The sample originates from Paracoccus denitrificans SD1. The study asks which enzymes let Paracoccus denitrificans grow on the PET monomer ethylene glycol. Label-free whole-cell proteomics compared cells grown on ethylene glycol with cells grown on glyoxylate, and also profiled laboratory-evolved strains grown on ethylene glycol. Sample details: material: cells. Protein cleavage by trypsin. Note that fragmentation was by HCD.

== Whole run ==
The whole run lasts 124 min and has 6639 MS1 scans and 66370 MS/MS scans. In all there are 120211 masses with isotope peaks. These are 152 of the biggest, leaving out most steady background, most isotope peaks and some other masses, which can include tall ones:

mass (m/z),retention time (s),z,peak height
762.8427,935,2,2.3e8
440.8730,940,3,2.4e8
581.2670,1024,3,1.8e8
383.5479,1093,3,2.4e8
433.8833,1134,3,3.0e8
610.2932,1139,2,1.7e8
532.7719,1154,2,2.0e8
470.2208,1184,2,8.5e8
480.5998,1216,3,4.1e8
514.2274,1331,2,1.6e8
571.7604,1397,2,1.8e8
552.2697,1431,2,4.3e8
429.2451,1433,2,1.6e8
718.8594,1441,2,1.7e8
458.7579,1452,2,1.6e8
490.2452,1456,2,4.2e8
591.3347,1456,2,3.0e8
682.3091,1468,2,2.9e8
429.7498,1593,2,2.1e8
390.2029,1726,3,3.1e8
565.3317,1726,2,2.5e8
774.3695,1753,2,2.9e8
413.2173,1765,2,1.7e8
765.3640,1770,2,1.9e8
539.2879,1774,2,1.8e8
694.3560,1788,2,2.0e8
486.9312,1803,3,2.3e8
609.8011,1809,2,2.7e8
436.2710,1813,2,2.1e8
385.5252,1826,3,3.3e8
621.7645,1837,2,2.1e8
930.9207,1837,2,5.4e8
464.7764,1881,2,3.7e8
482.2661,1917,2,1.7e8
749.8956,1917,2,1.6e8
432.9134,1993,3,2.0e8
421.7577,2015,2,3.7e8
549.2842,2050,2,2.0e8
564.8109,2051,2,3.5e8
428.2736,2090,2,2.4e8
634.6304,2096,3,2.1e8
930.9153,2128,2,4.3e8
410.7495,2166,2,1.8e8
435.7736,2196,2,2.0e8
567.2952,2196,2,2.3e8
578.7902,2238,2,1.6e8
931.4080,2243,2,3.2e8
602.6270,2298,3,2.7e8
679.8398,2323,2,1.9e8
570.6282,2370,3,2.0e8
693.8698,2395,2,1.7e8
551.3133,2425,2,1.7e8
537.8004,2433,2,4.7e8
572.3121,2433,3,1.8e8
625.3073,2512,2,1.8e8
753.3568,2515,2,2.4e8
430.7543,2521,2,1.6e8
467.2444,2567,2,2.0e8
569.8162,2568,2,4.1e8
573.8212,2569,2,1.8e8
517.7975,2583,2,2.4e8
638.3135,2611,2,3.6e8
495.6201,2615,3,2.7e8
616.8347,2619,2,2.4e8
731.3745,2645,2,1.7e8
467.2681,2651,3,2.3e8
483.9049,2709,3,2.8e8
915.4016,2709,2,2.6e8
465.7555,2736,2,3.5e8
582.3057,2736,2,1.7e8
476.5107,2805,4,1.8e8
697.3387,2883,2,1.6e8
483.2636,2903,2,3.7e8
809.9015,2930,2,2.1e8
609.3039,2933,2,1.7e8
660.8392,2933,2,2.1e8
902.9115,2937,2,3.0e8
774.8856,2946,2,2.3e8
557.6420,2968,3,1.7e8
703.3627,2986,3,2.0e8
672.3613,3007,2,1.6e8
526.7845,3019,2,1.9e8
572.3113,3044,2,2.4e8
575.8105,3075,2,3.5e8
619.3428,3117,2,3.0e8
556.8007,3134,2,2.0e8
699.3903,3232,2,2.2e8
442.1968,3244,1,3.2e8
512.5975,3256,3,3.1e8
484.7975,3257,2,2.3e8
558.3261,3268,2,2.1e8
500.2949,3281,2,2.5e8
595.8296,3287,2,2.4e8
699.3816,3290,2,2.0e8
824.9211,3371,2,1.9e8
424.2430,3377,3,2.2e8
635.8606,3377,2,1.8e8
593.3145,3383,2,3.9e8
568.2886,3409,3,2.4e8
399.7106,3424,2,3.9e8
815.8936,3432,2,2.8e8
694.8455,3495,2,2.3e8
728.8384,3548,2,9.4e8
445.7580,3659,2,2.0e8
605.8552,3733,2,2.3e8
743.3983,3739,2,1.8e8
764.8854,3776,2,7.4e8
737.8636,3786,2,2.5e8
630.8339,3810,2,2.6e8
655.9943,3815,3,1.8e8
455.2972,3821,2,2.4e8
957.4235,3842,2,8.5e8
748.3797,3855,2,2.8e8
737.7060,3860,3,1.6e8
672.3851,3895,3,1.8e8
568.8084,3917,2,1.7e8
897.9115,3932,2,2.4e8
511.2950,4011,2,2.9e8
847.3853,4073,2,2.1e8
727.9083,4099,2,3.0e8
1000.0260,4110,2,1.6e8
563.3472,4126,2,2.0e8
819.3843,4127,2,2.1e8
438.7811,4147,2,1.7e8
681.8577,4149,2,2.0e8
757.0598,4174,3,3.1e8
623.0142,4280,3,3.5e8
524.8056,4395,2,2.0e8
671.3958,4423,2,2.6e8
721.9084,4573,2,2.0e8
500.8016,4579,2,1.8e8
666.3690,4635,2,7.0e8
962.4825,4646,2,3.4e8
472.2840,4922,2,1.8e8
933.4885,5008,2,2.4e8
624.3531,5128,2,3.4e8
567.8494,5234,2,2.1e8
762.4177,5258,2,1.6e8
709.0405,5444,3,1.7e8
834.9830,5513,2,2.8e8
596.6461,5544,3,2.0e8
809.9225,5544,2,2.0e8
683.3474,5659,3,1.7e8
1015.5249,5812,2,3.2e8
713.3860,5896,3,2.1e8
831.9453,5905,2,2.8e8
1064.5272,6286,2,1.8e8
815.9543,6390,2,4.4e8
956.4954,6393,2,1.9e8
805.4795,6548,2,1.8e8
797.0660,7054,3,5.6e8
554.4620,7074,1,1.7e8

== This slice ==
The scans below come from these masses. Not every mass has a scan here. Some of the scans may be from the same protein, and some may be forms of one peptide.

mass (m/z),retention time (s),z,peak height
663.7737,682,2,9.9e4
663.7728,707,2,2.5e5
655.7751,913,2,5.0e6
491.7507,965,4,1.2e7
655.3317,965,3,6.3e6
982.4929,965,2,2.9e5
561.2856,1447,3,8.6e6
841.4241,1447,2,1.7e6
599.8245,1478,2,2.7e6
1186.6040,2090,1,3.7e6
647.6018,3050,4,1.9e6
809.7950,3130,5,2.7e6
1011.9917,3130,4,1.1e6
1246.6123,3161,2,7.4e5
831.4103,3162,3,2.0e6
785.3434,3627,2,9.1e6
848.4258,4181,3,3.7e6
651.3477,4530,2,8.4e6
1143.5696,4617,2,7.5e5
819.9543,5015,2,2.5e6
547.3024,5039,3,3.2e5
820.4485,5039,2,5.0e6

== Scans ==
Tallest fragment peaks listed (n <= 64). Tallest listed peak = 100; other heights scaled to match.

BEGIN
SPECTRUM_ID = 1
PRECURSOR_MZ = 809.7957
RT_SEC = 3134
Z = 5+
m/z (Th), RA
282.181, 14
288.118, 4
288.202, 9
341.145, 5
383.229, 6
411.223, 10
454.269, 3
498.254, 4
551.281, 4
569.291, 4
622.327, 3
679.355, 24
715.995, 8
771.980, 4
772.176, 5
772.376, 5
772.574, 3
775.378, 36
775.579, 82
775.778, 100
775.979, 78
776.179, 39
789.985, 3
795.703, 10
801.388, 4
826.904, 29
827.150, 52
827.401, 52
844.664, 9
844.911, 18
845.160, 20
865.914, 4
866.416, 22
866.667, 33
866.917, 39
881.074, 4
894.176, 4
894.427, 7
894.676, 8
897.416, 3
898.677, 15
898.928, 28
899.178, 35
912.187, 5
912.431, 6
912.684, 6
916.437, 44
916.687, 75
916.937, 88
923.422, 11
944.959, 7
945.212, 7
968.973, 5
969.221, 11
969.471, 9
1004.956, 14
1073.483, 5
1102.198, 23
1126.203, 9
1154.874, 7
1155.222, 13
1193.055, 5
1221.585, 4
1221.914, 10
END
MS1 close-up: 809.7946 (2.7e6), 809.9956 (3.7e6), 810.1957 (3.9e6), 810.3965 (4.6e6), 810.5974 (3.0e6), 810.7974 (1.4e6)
Suggested sequence: TAPIAESAPVSRPQPSAPAAHYDEEDMPRPAYQPELR
Certainty: 90%
Source protein: Cell division protein FtsZ (ftsZ, A1BAK7)
Peak identities: 288.202 is y2 | 679.355 is y11++ | 801.388 is y13++ | 865.914 is y14++ | 923.422 is y15++ | 1004.956 is y16++ | 1073.483 is y17++ | 715.995 is y17+++ | 1193.055 is y20++ | 795.703 is y20+++ | 1102.198 is y29+++ | 1154.874 is y31+++ | 1221.585 is y33+++ | 775.378 is y35^5 | 383.229 is b4 | 454.269 is b5 | 772.376 is b23+++ | 775.579 is y35^5 isotope | 775.778 is y35^5 2nd isotope | 775.979 is y35^5 3rd isotope | 1221.914 is y33+++ isotope

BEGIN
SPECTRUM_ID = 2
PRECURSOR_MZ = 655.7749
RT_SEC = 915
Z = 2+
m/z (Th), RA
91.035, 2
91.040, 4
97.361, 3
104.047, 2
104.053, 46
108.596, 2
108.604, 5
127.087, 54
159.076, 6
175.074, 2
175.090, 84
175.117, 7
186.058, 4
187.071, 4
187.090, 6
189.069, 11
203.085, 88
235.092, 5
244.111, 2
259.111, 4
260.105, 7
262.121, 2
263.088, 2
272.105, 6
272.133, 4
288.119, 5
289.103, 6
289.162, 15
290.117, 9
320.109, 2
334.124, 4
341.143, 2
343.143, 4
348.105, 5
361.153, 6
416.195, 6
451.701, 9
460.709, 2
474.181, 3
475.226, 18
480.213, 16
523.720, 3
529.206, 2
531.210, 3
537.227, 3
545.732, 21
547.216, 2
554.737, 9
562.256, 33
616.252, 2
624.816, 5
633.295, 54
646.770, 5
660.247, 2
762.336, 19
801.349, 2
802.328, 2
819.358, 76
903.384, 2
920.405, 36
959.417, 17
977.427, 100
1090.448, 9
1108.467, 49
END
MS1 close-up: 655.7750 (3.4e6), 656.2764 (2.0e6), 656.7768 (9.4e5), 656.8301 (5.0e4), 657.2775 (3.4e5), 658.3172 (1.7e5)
Suggested sequence: AMMGTGEASGENR
Certainty: 99%
Source protein: Cell division protein FtsZ (ftsZ, A1BAK7)
Peak identities: 175.117 is y1 | 289.162 is y2 | 475.226 is y4 | 562.256 is y5 | 633.295 is y6 | 762.336 is y7 | 819.358 is y8 | 920.405 is y9 | 460.709 is y9++ | 977.427 is y10 | 1108.467 is y11 | 554.737 is y11++ | 203.085 is b2 | 334.124 is b3 | 272.133 is y2-NH3 | 801.349 is y8-H2O | 802.328 is y8-NH3 | 903.384 is y9-NH3 | 451.701 is y9-H2O++ | 959.417 is y10-H2O | 480.213 is y10-H2O++ | 1090.448 is y11-H2O | 545.732 is y11-H2O++ | 474.181 is b5-H2O | 531.210 is b6-H2O | 660.247 is b7-H2O | 175.090 is a2 | 646.770 is precursor-H2O++ | 159.076 is internal-GT | 187.071 is internal-GE | 189.069 is internal-MG | 235.092 is internal-MM-CO | 263.088 is internal-MM | 272.105 is internal-MGT-H2O | 288.119 is internal-TGE | 290.117 is internal-MGT | 320.109 is internal-MMG | 104.053 is M immonium

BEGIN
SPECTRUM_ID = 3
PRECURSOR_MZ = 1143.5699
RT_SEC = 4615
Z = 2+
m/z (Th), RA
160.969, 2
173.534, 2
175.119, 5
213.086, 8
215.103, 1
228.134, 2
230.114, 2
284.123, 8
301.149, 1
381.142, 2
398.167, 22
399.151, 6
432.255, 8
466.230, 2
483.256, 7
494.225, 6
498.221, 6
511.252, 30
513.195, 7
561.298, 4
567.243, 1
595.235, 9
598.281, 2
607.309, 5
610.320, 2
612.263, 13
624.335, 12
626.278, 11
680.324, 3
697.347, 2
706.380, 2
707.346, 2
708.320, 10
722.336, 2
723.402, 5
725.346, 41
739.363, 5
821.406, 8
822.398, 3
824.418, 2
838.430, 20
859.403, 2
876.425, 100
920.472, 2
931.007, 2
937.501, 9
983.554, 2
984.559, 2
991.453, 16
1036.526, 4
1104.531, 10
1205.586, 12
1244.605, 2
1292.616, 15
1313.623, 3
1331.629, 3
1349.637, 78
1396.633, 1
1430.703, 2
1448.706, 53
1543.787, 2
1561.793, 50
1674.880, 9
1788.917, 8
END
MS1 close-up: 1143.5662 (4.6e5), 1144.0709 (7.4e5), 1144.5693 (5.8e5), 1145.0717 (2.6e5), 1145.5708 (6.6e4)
Suggested sequence: VDPDANIIVGSTLDPSMEGSIR
Certainty: 99%
Source protein: Cell division protein FtsZ (ftsZ, A1BAK7)
Peak identities: 175.119 is y1 | 432.255 is y4 | 561.298 is y5 | 876.425 is y8 | 991.453 is y9 | 1104.531 is y10 | 1205.586 is y11 | 1292.616 is y12 | 1349.637 is y13 | 1448.706 is y14 | 1561.793 is y15 | 1674.880 is y16 | 1788.917 is y17 | 1036.526 is y20++ | 215.103 is b2 | 498.221 is b5 | 612.263 is b6 | 725.346 is b7 | 838.430 is b8 | 937.501 is b9 | 859.403 is y8-NH3 | 1331.629 is y13-H2O | 1430.703 is y14-H2O | 1543.787 is y15-H2O | 595.235 is b6-NH3 | 708.320 is b7-NH3 | 821.406 is b8-NH3 | 920.472 is b9-NH3 | 697.347 is a7 | 213.086 is internal-DP | 228.134 is internal-NI | 284.123 is internal-PDA | 398.167 is internal-PDAN | 399.151 is internal-DPDA | 511.252 is internal-PDANI | 624.335 is internal-PDANII

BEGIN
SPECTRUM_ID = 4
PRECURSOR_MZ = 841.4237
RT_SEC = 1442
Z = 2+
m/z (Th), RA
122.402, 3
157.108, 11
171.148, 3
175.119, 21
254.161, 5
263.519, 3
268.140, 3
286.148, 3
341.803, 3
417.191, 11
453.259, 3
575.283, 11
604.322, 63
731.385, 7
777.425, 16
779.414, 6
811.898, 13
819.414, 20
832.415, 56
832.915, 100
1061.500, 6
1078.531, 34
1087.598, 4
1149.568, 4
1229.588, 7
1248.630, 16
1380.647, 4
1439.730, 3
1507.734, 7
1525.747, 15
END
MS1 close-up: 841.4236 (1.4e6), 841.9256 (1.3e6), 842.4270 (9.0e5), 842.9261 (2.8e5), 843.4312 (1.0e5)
Suggested sequence: RPQAPAGTPSDAVMQR
Certainty: 99%
Source protein: Cell division protein FtsZ (ftsZ, A1BAK7)
Peak identities: 175.119 is y1 | 604.322 is y5 | 1061.500 is y10 | 1229.588 is y12 | 1525.747 is y15 | 254.161 is b2 | 453.259 is b4 | 779.414 is b8 | 1078.531 is b11 | 1149.568 is b12 | 575.283 is b12++ | 1248.630 is b13 | 1507.734 is b15 | 157.108 is y1-H2O | 286.148 is y2-NH3 | 417.191 is y3-NH3 | 832.415 is precursor-H2O++ | 832.915 is precursor-NH3++

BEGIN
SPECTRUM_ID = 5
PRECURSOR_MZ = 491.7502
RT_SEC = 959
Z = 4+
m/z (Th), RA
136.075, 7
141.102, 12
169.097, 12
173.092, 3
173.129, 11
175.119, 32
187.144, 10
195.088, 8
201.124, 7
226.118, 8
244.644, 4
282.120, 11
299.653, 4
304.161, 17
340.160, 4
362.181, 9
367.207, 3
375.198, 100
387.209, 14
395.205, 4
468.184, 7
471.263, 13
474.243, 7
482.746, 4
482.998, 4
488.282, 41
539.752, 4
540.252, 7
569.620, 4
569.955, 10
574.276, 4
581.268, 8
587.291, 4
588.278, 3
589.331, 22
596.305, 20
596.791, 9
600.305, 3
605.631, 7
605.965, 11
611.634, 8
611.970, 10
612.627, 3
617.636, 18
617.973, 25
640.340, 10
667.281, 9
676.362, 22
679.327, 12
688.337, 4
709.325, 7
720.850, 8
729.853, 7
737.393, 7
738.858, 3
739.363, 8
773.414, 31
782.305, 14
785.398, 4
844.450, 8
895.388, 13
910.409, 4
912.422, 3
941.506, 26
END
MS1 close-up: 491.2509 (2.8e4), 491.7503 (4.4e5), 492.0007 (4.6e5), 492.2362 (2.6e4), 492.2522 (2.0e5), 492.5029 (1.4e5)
Suggested sequence: ISGHGEQADKPAPSTIAER
Certainty: 99%
Source protein: Cell division protein FtsZ (ftsZ, A1BAK7)
Peak identities: 175.119 is y1 | 304.161 is y2 | 375.198 is y3 | 488.282 is y4 | 244.644 is y4++ | 589.331 is y5 | 676.362 is y6 | 773.414 is y7 | 387.209 is y7++ | 844.450 is y8 | 941.506 is y9 | 785.398 is y15++ | 569.620 is y16+++ | 617.636 is y18+++ | 201.124 is b2 | 395.205 is b4 | 581.268 is b6 | 709.325 is b7 | 895.388 is b9 | 688.337 is b14++ | 738.858 is b15++ | 587.291 is b12-H2O++ | 679.327 is b14-H2O++ | 729.853 is b15-H2O++ | 173.129 is a2 | 367.207 is a4 | 141.102 is internal-PA-CO | 169.097 is internal-PA | 195.088 is internal-GH | 282.120 is internal-SGH | 617.973 is y18+++ isotope

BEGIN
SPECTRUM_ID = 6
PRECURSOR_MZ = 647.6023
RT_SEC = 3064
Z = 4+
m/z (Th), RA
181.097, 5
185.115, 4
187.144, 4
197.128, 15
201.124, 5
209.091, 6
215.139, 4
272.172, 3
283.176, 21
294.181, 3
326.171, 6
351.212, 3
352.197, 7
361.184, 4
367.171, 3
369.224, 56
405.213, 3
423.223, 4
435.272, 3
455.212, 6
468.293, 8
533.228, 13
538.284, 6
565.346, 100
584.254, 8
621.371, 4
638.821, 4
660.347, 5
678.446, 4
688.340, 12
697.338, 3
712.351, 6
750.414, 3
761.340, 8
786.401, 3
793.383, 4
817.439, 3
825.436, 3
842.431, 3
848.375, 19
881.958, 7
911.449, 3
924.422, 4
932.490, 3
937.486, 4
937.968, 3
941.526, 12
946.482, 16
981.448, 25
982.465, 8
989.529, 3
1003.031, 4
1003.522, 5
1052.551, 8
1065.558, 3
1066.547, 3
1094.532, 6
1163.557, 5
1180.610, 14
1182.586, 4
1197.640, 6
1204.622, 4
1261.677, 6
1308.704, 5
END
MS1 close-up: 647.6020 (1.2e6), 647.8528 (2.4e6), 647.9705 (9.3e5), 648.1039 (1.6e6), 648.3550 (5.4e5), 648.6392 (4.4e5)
Suggested sequence: EPLTQHPPVAQKPVEEELPVPPR
Certainty: 90%
Source protein: Cell division protein FtsZ (ftsZ, A1BAK7)
Peak identities: 272.172 is y2 | 369.224 is y3 | 185.115 is y3++ | 468.293 is y4 | 565.346 is y5 | 283.176 is y5++ | 1065.558 is y9 | 1261.677 is y11 | 941.526 is y17++ | 351.212 is y3-H2O | 352.197 is y3-NH3 | 750.414 is y13-H2O++ | 209.091 is b2-H2O | 423.223 is b4-H2O | 688.340 is b6-H2O | 1052.551 is b10-H2O | 1180.610 is b11-H2O | 1308.704 is b12-H2O | 817.439 is b15-H2O++ | 881.958 is b16-H2O++ | 946.482 is b17-H2O++ | 1003.031 is b18-H2O++ | 1003.522 is b18-NH3++ | 187.144 is internal-LT-CO | 197.128 is internal-PV | 215.139 is internal-LT | 294.181 is internal-PPV | 326.171 is internal-PVE | 367.171 is internal-TQH | 455.212 is internal-PVEE | 584.254 is internal-PVEEE | 621.371 is internal-PPVAQK | 697.338 is internal-PVEEEL

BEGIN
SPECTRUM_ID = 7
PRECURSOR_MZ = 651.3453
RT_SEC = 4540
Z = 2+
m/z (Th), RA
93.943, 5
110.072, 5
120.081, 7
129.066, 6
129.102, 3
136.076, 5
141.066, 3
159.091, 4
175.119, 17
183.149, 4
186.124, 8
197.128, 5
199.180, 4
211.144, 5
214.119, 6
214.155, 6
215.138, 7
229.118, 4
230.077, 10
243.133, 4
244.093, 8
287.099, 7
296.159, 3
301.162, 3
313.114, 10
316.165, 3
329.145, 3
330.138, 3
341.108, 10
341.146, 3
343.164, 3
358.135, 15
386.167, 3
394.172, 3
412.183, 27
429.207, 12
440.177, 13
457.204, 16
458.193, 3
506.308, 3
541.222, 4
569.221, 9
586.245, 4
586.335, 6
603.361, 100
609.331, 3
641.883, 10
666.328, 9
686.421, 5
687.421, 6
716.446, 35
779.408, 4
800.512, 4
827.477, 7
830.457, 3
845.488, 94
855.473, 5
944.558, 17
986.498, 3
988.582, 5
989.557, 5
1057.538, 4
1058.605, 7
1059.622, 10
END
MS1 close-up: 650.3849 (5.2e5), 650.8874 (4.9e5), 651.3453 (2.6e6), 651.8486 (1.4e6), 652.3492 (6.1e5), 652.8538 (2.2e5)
Suggested sequence: AGDNVEIPAFLR
Certainty: 99%
Source protein: Cell division protein FtsZ (ftsZ, A1BAK7)
Peak identities: 175.119 is y1 | 506.308 is y4 | 603.361 is y5 | 716.446 is y6 | 845.488 is y7 | 944.558 is y8 | 1058.605 is y9 | 129.066 is b2 | 244.093 is b3 | 358.135 is b4 | 457.204 is b5 | 586.245 is b6 | 586.335 is y5-NH3 | 827.477 is y7-H2O | 341.108 is b4-NH3 | 440.177 is b5-NH3 | 569.221 is b6-NH3 | 429.207 is a5 | 183.149 is internal-IP-CO | 186.124 is internal-NV-CO | 211.144 is internal-IP | 214.119 is internal-NV | 215.138 is internal-EI-CO | 229.118 is internal-VE | 230.077 is internal-DN | 243.133 is internal-EI | 287.099 is internal-GDN | 316.165 is internal-PAF | 329.145 is internal-DNV | 343.164 is internal-NVE | 386.167 is internal-GDNV | 120.081 is F immonium

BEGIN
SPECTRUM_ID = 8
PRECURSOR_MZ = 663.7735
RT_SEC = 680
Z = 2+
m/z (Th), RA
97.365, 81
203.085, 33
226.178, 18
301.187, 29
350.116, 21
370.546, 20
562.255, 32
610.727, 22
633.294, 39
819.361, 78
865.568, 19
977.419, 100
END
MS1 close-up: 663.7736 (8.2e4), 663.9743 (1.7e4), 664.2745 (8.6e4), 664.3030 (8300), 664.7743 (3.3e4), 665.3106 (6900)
Against scan 2, the neutral mass is about 16.00 Da heavier. Shared peaks include scan 2's b2, y5, y6, y8 and y10. Shifted by that mass: scan 2's b3 to 350.116.
Suggested sequence: AMM(ox)GTGEASGENR
Certainty: 90%
Source protein: Cell division protein FtsZ (ftsZ, A1BAK7)
Peak identities: 562.255 is y5 | 633.294 is y6 | 819.361 is y8 | 977.419 is y10 | 203.085 is b2 | 350.116 is b3

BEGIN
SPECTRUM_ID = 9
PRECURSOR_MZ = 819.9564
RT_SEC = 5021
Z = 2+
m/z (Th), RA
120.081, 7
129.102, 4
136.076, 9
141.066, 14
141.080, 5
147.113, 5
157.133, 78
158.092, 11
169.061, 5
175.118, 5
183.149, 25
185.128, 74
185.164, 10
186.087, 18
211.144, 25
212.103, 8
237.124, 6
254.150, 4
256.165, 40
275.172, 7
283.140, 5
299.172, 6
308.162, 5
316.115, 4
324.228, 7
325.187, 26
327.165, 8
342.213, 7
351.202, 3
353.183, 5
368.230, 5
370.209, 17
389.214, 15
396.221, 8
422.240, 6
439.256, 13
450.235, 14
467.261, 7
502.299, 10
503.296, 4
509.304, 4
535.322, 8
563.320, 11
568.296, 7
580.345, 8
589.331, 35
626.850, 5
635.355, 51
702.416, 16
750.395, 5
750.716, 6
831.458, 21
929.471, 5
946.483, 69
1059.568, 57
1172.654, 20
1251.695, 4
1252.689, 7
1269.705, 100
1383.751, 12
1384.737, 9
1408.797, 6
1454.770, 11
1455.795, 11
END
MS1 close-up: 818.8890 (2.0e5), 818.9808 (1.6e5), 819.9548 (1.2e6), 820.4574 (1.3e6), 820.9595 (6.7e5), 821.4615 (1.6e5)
Suggested sequence: AIANPLLDEISLNGAK
Certainty: 99%
Source protein: Cell division protein FtsZ (ftsZ, A1BAK7)
Peak identities: 147.113 is y1 | 275.172 is y3 | 389.214 is y4 | 502.299 is y5 | 589.331 is y6 | 702.416 is y7 | 831.458 is y8 | 946.483 is y9 | 1059.568 is y10 | 1172.654 is y11 | 1269.705 is y12 | 635.355 is y12++ | 1383.751 is y13 | 185.128 is b2 | 256.165 is b3 | 370.209 is b4 | 467.261 is b5 | 580.345 is b6 | 129.102 is y1-H2O | 1251.695 is y12-H2O | 1252.689 is y12-NH3 | 353.183 is b4-NH3 | 450.235 is b5-NH3 | 563.320 is b6-NH3 | 157.133 is a2 | 342.213 is a4 | 158.092 is internal-AN-CO | 183.149 is internal-PL-CO | 186.087 is internal-AN | 211.144 is internal-PL | 212.103 is internal-NP | 283.140 is internal-ANP | 299.172 is internal-IAN | 324.228 is internal-PLL | 325.187 is internal-NPL | 396.221 is internal-IANP | 439.256 is internal-PLLD | 568.296 is internal-PLLDE

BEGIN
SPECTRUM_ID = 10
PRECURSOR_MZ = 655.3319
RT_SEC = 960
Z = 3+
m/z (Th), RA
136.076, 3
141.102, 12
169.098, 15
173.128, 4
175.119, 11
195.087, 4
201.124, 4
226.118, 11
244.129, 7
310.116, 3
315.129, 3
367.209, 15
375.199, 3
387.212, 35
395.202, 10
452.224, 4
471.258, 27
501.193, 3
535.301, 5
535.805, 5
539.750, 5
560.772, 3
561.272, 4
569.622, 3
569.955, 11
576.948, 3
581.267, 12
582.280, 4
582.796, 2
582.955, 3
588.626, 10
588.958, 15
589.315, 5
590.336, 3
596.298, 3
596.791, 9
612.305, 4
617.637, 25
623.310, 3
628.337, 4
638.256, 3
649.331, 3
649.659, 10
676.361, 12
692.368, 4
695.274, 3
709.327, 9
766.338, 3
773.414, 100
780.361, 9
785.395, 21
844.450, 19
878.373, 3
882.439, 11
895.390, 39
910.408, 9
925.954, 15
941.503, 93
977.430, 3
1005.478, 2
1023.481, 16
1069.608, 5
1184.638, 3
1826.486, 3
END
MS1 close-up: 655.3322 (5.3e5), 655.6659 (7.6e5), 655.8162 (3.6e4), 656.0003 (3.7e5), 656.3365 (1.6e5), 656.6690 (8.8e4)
Same neutral mass as scan 5, in a different charge state and at about the same time. Shared peaks include scan 5's y6, y7, y7++, y8, y9, y15++, y16+++ and y18+++.
Suggested sequence: ISGHGEQADKPAPSTIAER
Certainty: 99%
Source protein: Cell division protein FtsZ (ftsZ, A1BAK7)
Peak identities: 175.119 is y1 | 375.199 is y3 | 676.361 is y6 | 773.414 is y7 | 387.212 is y7++ | 844.450 is y8 | 941.503 is y9 | 471.258 is y9++ | 1069.608 is y10 | 535.301 is y10++ | 1184.638 is y11 | 628.337 is y12++ | 692.368 is y13++ | 785.395 is y15++ | 569.622 is y16+++ | 882.439 is y17++ | 588.626 is y17+++ | 925.954 is y18++ | 617.637 is y18+++ | 201.124 is b2 | 395.202 is b4 | 452.224 is b5 | 581.267 is b6 | 709.327 is b7 | 780.361 is b8 | 895.390 is b9 | 1023.481 is b10 | 560.772 is b11++ | 596.298 is b12++ | 878.373 is b9-NH3 | 1005.478 is b10-H2O | 173.128 is a2 | 367.209 is a4 | 649.331 is precursor-H2O+++ | 649.659 is precursor-NH3+++ | 141.102 is internal-PA-CO | 169.098 is internal-PA | 195.087 is internal-GH | 244.129 is internal-DK | 315.129 is internal-GEQ | 535.805 is y10++ isotope | 561.272 is b11++ isotope | 588.958 is y17+++ isotope

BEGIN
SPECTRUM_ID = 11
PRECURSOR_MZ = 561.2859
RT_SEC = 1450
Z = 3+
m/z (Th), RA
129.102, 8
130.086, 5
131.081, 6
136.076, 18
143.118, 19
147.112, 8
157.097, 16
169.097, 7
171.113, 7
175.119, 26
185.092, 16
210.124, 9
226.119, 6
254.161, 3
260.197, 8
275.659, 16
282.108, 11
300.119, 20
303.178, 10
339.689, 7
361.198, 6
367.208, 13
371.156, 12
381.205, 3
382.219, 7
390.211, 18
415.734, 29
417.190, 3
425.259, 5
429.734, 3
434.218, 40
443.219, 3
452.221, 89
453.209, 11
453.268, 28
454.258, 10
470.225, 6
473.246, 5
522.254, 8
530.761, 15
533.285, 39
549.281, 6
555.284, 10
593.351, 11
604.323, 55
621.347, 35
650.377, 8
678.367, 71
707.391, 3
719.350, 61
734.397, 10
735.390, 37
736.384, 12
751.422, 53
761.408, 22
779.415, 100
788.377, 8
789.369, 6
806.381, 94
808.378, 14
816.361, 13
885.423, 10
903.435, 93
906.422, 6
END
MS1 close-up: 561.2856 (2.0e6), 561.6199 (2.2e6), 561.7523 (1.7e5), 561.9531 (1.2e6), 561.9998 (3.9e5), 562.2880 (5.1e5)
The same neutral mass as scan 4, at another charge and at about the same time. Shared peaks include that scan's b2, b8, y1 and y5.
Suggested sequence: RPQAPAGTPSDAVMQR
Certainty: 99%
Source protein: Cell division protein FtsZ (ftsZ, A1BAK7)
Peak identities: 175.119 is y1 | 303.178 is y2 | 434.218 is y3 | 533.285 is y4 | 604.323 is y5 | 719.350 is y6 | 806.381 is y7 | 903.435 is y8 | 452.221 is y8++ | 254.161 is b2 | 382.219 is b3 | 275.659 is b5++ | 621.347 is b6 | 678.367 is b7 | 339.689 is b7++ | 779.415 is b8 | 390.211 is b8++ | 417.190 is y3-NH3 | 788.377 is y7-H2O | 885.423 is y8-H2O | 443.219 is y8-H2O++ | 522.254 is y10-H2O++ | 761.408 is b8-H2O | 381.205 is b8-H2O++ | 429.734 is b9-H2O++ | 473.246 is b10-H2O++ | 530.761 is b11-H2O++ | 593.351 is a6 | 650.377 is a7 | 751.422 is a8 | 555.284 is precursor-H2O+++ | 143.118 is internal-AV-CO | 157.097 is internal-PS-CO | 169.097 is internal-AP | 171.113 is internal-AV | 185.092 is internal-PS | 226.119 is internal-PQ | 282.108 is internal-PSD-H2O | 300.119 is internal-PSD | 371.156 is internal-PSDA | 470.225 is internal-PSDAV

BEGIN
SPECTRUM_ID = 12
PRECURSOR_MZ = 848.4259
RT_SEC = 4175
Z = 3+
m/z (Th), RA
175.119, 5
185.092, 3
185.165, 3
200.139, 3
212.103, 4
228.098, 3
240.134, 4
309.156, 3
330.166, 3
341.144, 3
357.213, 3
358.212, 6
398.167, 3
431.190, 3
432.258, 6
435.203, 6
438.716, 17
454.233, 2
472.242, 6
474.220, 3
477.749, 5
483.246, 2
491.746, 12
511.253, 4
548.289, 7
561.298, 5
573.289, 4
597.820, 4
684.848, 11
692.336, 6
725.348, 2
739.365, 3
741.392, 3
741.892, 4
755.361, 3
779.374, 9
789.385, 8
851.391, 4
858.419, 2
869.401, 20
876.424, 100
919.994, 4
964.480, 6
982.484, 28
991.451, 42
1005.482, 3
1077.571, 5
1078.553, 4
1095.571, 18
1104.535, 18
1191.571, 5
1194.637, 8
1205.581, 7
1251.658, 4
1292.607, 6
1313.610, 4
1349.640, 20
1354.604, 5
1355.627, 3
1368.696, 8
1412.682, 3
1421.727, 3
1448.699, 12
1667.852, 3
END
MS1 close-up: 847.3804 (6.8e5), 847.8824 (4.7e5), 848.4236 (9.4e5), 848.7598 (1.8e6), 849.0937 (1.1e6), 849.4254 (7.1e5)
Compared with scan 3, the neutral mass is about 257.13 Da heavier. Recurring here: that scan's y5, y8, y9, y10, y11, y12, y13 and y14. Shifted by that mass: that scan's b2 to 472.242 (b4 here), b5 to 755.361 (b7 here), b6 to 869.401 (b8 here), b7 to 982.484 (b9 here), b8 to 1095.571 (b10 here).
Suggested sequence: EKVDPDANIIVGSTLDPSMEGSIR
Certainty: 99%
Source protein: Cell division protein FtsZ (ftsZ, A1BAK7)
Peak identities: 175.119 is y1 | 432.258 is y4 | 561.298 is y5 | 692.336 is y6 | 779.374 is y7 | 876.424 is y8 | 438.716 is y8++ | 991.451 is y9 | 1104.535 is y10 | 1205.581 is y11 | 1292.607 is y12 | 1349.640 is y13 | 1448.699 is y14 | 357.213 is b3 | 472.242 is b4 | 755.361 is b7 | 869.401 is b8 | 435.203 is b8++ | 982.484 is b9 | 491.746 is b9++ | 1095.571 is b10 | 548.289 is b10++ | 1194.637 is b11 | 597.820 is b11++ | 1251.658 is b12 | 1667.852 is b16 | 358.212 is y3-NH3 | 858.419 is y8-H2O | 240.134 is b2-H2O | 454.233 is b4-H2O | 851.391 is b8-H2O | 964.480 is b9-H2O | 1078.553 is b10-NH3 | 1421.727 is b14-H2O | 185.092 is internal-PS | 330.166 is internal-TLD | 398.167 is internal-PDAN | 511.253 is internal-PDANI

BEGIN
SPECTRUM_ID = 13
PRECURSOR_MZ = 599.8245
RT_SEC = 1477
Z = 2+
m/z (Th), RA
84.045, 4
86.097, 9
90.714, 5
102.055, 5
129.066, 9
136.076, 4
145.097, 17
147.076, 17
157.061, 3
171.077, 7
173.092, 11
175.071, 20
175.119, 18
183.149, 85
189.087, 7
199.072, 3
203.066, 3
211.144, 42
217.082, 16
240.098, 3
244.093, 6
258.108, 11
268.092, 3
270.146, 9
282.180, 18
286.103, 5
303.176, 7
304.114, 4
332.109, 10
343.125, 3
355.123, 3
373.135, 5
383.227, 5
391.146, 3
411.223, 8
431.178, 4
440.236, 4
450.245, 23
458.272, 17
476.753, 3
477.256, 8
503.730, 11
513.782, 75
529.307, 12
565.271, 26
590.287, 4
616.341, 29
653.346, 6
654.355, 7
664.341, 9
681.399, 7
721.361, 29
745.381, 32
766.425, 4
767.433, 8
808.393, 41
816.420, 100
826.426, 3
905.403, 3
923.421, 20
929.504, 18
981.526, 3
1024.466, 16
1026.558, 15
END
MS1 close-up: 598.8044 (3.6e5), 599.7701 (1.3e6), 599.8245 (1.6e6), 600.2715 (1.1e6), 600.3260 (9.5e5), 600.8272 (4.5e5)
Suggested sequence: TAPIAESAPVSR
Certainty: 99%
Source protein: Cell division protein FtsZ (ftsZ, A1BAK7)
Peak identities: 175.119 is y1 | 458.272 is y4 | 529.307 is y5 | 616.341 is y6 | 745.381 is y7 | 816.420 is y8 | 929.504 is y9 | 1026.558 is y10 | 513.782 is y10++ | 173.092 is b2 | 270.146 is b3 | 383.227 is b4 | 145.097 is a2 | 282.180 is internal-API | 411.223 is internal-PIAE | 84.045 is E-H2O immonium | 86.097 is L/I immonium | 102.055 is E immonium

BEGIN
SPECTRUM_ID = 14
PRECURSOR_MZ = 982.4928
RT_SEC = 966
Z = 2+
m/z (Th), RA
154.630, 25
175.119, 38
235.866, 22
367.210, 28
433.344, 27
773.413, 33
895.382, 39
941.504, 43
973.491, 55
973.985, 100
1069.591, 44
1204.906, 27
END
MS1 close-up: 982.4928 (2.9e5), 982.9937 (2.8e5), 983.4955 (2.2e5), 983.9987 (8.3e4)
Same neutral mass as scan 5, in a different charge state and at about the same time. The peaks in common include scan 5's b9, y1, y7 and y9.
Suggested sequence: ISGHGEQADKPAPSTIAER
Certainty: 60%
Other possibilities: another sequence or form [40%]
Source protein: Cell division protein FtsZ (ftsZ, A1BAK7), if the peptide is right
Peak identities: 175.119 is y1 | 773.413 is y7 | 941.504 is y9 | 1069.591 is y10 | 895.382 is b9 | 973.491 is precursor-H2O++ | 973.985 is precursor-NH3++

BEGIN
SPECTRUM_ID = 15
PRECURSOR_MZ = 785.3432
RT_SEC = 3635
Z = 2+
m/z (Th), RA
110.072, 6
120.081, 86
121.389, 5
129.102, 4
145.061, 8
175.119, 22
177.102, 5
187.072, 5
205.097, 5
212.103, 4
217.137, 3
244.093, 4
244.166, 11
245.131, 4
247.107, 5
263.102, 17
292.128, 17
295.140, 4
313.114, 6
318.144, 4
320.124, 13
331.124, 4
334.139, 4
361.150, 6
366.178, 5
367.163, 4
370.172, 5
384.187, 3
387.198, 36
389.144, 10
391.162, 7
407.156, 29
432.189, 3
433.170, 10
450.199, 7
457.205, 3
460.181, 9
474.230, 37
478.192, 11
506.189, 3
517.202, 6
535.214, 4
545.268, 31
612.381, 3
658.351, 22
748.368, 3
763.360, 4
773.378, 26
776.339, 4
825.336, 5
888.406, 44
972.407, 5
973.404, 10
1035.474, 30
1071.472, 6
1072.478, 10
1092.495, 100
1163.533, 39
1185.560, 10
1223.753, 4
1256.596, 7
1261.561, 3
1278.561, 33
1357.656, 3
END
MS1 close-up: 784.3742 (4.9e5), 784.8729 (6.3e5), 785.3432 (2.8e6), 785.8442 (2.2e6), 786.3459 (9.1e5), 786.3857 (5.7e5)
Suggested sequence: SGFDAGFDDLASPDR
Certainty: 99%
Source protein: Cell division protein FtsZ (ftsZ, A1BAK7)
Peak identities: 175.119 is y1 | 387.198 is y3 | 474.230 is y4 | 545.268 is y5 | 658.351 is y6 | 773.378 is y7 | 888.406 is y8 | 1035.474 is y9 | 1092.495 is y10 | 1163.533 is y11 | 1278.561 is y12 | 145.061 is b2 | 292.128 is b3 | 407.156 is b4 | 478.192 is b5 | 535.214 is b6 | 370.172 is y3-NH3 | 457.205 is y4-NH3 | 389.144 is b4-H2O | 460.181 is b5-H2O | 517.202 is b6-H2O | 450.199 is a5 | 776.339 is precursor-H2O++ | 177.102 is internal-GF-CO | 187.072 is internal-DA | 205.097 is internal-GF | 244.093 is internal-DAG | 263.102 is internal-FD | 320.124 is internal-GFD | 334.139 is internal-FDA | 391.162 is internal-GFDA | 120.081 is F immonium
Looks chimeric with: NPTAIVFDEYDAGR, charge 2, m/z 784.37; its peaks: 212.103 is b2 | 384.187 is b4 | 825.336 is y7 | 972.407 is y8 | 1071.472 is y9

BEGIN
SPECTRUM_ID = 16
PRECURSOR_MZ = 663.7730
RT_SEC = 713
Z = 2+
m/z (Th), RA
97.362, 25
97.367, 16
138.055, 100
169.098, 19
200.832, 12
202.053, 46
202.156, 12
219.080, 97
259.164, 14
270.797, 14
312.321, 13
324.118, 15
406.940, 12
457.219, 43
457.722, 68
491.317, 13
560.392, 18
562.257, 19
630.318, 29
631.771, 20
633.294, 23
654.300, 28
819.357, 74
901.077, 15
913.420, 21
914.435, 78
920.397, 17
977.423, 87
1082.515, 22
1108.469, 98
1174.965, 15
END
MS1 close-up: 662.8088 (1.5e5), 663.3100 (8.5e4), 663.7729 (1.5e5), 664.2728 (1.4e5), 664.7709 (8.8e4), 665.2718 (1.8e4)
Same precursor as scan 8. A modification may sit on another residue here, which would move the fragments between the two sites. Recurring here: that scan's y5, y6, y8 and y10.
Suggested sequence: AM(ox)MGTGEASGENR
Certainty: 99%
Source protein: Cell division protein FtsZ (ftsZ, A1BAK7)
Peak identities: 562.257 is y5 | 633.294 is y6 | 819.357 is y8 | 920.397 is y9 | 977.423 is y10 | 1108.469 is y11 | 219.080 is b2 | 457.219 is y4-H2O | 631.771 is precursor-CH4SO++

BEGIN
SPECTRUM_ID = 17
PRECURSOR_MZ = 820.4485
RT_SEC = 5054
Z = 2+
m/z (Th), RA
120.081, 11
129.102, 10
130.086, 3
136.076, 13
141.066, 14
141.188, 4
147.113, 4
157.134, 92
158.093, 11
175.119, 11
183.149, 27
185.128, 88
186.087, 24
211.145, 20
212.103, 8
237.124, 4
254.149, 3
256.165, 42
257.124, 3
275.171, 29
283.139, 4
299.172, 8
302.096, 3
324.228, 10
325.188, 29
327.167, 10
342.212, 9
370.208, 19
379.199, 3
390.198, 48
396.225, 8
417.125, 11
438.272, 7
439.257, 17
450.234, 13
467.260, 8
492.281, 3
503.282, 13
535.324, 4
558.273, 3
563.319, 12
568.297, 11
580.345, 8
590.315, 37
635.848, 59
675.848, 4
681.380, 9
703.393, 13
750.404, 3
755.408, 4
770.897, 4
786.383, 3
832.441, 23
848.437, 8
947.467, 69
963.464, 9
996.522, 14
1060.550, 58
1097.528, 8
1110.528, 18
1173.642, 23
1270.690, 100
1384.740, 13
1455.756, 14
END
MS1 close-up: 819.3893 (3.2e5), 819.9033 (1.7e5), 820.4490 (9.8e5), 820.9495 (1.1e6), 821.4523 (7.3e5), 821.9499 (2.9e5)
Against scan 9, the neutral mass is about 0.98 Da heavier. Shared peaks include scan 9's b2, b3, b4, b5, b6, y1 and y3. Shifted by that mass: scan 9's y4 to 390.198, y5 to 503.282, y6 to 590.315, y7 to 703.393, y8 to 832.441.
Suggested sequence: AIANPLLDEISLN(deam)GAK
Certainty: 99%
Source protein: Cell division protein FtsZ (ftsZ, A1BAK7)
Peak identities: 147.113 is y1 | 275.171 is y3 | 390.198 is y4 | 503.282 is y5 | 590.315 is y6 | 703.393 is y7 | 832.441 is y8 | 947.467 is y9 | 1060.550 is y10 | 1173.642 is y11 | 1270.690 is y12 | 635.848 is y12++ | 1384.740 is y13 | 1455.756 is y14 | 185.128 is b2 | 256.165 is b3 | 370.208 is b4 | 467.260 is b5 | 580.345 is b6 | 129.102 is y1-H2O | 130.086 is y1-NH3 | 450.234 is b5-NH3 | 563.319 is b6-NH3 | 157.134 is a2 | 342.212 is a4 | 158.093 is internal-AN-CO | 183.149 is internal-PL-CO | 186.087 is internal-AN | 211.145 is internal-PL | 212.103 is internal-NP | 283.139 is internal-ANP | 299.172 is internal-IAN | 324.228 is internal-PLL | 325.188 is internal-NPL | 396.225 is internal-IANP | 438.272 is internal-NPLL | 439.257 is internal-PLLD | 568.297 is internal-PLLDE | 681.380 is internal-PLLDEI

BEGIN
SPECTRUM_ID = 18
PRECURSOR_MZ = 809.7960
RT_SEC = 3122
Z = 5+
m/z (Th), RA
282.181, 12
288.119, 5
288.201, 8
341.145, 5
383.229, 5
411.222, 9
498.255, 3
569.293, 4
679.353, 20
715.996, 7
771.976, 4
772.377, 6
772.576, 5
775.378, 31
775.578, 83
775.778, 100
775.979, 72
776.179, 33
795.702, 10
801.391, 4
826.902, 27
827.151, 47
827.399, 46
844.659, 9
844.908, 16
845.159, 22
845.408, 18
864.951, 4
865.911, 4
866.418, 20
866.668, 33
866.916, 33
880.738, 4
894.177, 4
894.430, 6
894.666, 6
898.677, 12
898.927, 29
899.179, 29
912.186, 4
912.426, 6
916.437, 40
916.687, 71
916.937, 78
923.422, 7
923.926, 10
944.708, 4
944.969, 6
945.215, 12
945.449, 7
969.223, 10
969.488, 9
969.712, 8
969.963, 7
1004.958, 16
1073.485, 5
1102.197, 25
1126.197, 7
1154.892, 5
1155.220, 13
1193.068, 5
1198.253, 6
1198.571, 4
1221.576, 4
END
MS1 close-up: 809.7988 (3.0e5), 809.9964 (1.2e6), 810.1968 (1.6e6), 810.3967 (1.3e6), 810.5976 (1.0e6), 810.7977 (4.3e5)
Same precursor as scan 1 and at about the same time. Recurring here: scan 1's y16++, y17++, y17+++, y20+++, y29+++, y31+++, y33+++ and y35^5.
Suggested sequence: TAPIAESAPVSRPQPSAPAAHYDEEDMPRPAYQPELR
Certainty: 90%
Source protein: Cell division protein FtsZ (ftsZ, A1BAK7)
Peak identities: 288.201 is y2 | 679.353 is y11++ | 801.391 is y13++ | 865.911 is y14++ | 923.422 is y15++ | 1004.958 is y16++ | 1073.485 is y17++ | 715.996 is y17+++ | 795.702 is y20+++ | 880.738 is y23+++ | 1102.197 is y29+++ | 1154.892 is y31+++ | 1221.576 is y33+++ | 775.378 is y35^5 | 383.229 is b4 | 772.377 is b23+++ | 775.578 is y35^5 isotope | 775.778 is y35^5 2nd isotope | 775.979 is y35^5 3rd isotope | 923.926 is y15++ isotope | 1155.220 is y31+++ isotope

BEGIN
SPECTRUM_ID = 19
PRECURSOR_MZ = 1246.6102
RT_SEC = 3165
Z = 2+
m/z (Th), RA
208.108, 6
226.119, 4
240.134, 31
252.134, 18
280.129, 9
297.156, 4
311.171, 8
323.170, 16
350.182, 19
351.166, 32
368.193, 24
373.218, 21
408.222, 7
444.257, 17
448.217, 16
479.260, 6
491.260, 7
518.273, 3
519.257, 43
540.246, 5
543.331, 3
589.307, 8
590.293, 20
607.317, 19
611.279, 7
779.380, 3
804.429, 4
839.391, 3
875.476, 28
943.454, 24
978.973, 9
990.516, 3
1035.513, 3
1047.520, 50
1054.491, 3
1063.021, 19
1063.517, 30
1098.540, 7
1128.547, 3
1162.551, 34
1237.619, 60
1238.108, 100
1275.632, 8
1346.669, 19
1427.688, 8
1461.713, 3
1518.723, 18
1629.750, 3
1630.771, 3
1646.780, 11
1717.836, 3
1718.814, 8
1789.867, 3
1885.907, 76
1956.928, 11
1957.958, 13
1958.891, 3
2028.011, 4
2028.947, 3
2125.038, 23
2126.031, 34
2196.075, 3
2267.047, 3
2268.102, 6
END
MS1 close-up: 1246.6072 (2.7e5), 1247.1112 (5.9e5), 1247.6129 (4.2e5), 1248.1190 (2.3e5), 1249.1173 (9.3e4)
Suggested sequence: QPAAPAAPAAQGDALN(deam)GDAGGFVAPTR
Certainty: 99%
Source protein: Cell division protein FtsZ (ftsZ, A1BAK7)
Peak identities: 373.218 is y3 | 444.257 is y4 | 543.331 is y5 | 804.429 is y8 | 875.476 is y9 | 1047.520 is y11 | 1162.551 is y12 | 1275.632 is y13 | 1346.669 is y14 | 1461.713 is y15 | 1518.723 is y16 | 1646.780 is y17 | 1717.836 is y18 | 1885.907 is y20 | 943.454 is y20++ | 1956.928 is y21 | 978.973 is y21++ | 2125.038 is y23 | 1063.021 is y23++ | 2196.075 is y24 | 1098.540 is y24++ | 226.119 is b2 | 297.156 is b3 | 368.193 is b4 | 607.317 is b7 | 1629.750 is y17-NH3 | 208.108 is b2-H2O | 280.129 is b3-NH3 | 350.182 is b4-H2O | 351.166 is b4-NH3 | 448.217 is b5-NH3 | 518.273 is b6-H2O | 519.257 is b6-NH3 | 589.307 is b7-H2O | 590.293 is b7-NH3 | 1128.547 is b13-H2O | 1427.688 is b16-H2O | 1237.619 is precursor-H2O++ | 1238.108 is precursor-NH3++ | 240.134 is internal-PAA | 311.171 is internal-AAPA | 408.222 is internal-PAAPA | 479.260 is internal-PAAPAA | 540.246 is internal-PAAQGD | 1063.517 is y23++ isotope | 2126.031 is y23 isotope

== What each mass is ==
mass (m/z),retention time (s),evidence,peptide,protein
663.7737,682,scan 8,AMM(ox)GTGEASGENR,ftsZ
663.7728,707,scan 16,AM(ox)MGTGEASGENR,ftsZ
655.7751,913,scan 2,AMMGTGEASGENR,ftsZ
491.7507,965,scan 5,ISGHGEQADKPAPSTIAER,ftsZ
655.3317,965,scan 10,ISGHGEQADKPAPSTIAER,ftsZ
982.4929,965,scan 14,ISGHGEQADKPAPSTIAER (uncertain),"ftsZ, if the peptide is right"
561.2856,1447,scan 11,RPQAPAGTPSDAVMQR,ftsZ
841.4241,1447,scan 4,RPQAPAGTPSDAVMQR,ftsZ
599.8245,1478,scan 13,TAPIAESAPVSR,ftsZ
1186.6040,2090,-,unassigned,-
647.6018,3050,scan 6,EPLTQHPPVAQKPVEEELPVPPR,ftsZ
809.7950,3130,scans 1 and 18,TAPIAESAPVSRPQPSAPAAHYDEEDMPRPAYQPELR,ftsZ
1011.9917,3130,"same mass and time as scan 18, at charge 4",TAPIAESAPVSRPQPSAPAAHYDEEDMPRPAYQPELR,ftsZ
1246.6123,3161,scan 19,QPAAPAAPAAQGDALN(deam)GDAGGFVAPTR,ftsZ
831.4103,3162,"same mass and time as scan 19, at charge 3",QPAAPAAPAAQGDALN(deam)GDAGGFVAPTR,ftsZ
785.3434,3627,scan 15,SGFDAGFDDLASPDR,ftsZ
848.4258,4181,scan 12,EKVDPDANIIVGSTLDPSMEGSIR,ftsZ
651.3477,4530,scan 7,AGDNVEIPAFLR,ftsZ
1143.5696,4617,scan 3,VDPDANIIVGSTLDPSMEGSIR,ftsZ
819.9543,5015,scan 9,AIANPLLDEISLNGAK,ftsZ
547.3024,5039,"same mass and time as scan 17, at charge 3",AIANPLLDEISLN(deam)GAK,ftsZ
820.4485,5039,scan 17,AIANPLLDEISLN(deam)GAK,ftsZ

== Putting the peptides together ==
- Scans 1, 2, 3, 4, 5, 6, 7, 8, 9, 10, 11, 12, 13, 15, 16, 17, 18 and 19: 12 peptides of Cell division protein FtsZ (ftsZ, A1BAK7). These scans cover residues 229-241, 249-264, 290-313, 337-359, 361-440, 485-503 and 514-540 of its 544 residues. Scan 14 may belong here too.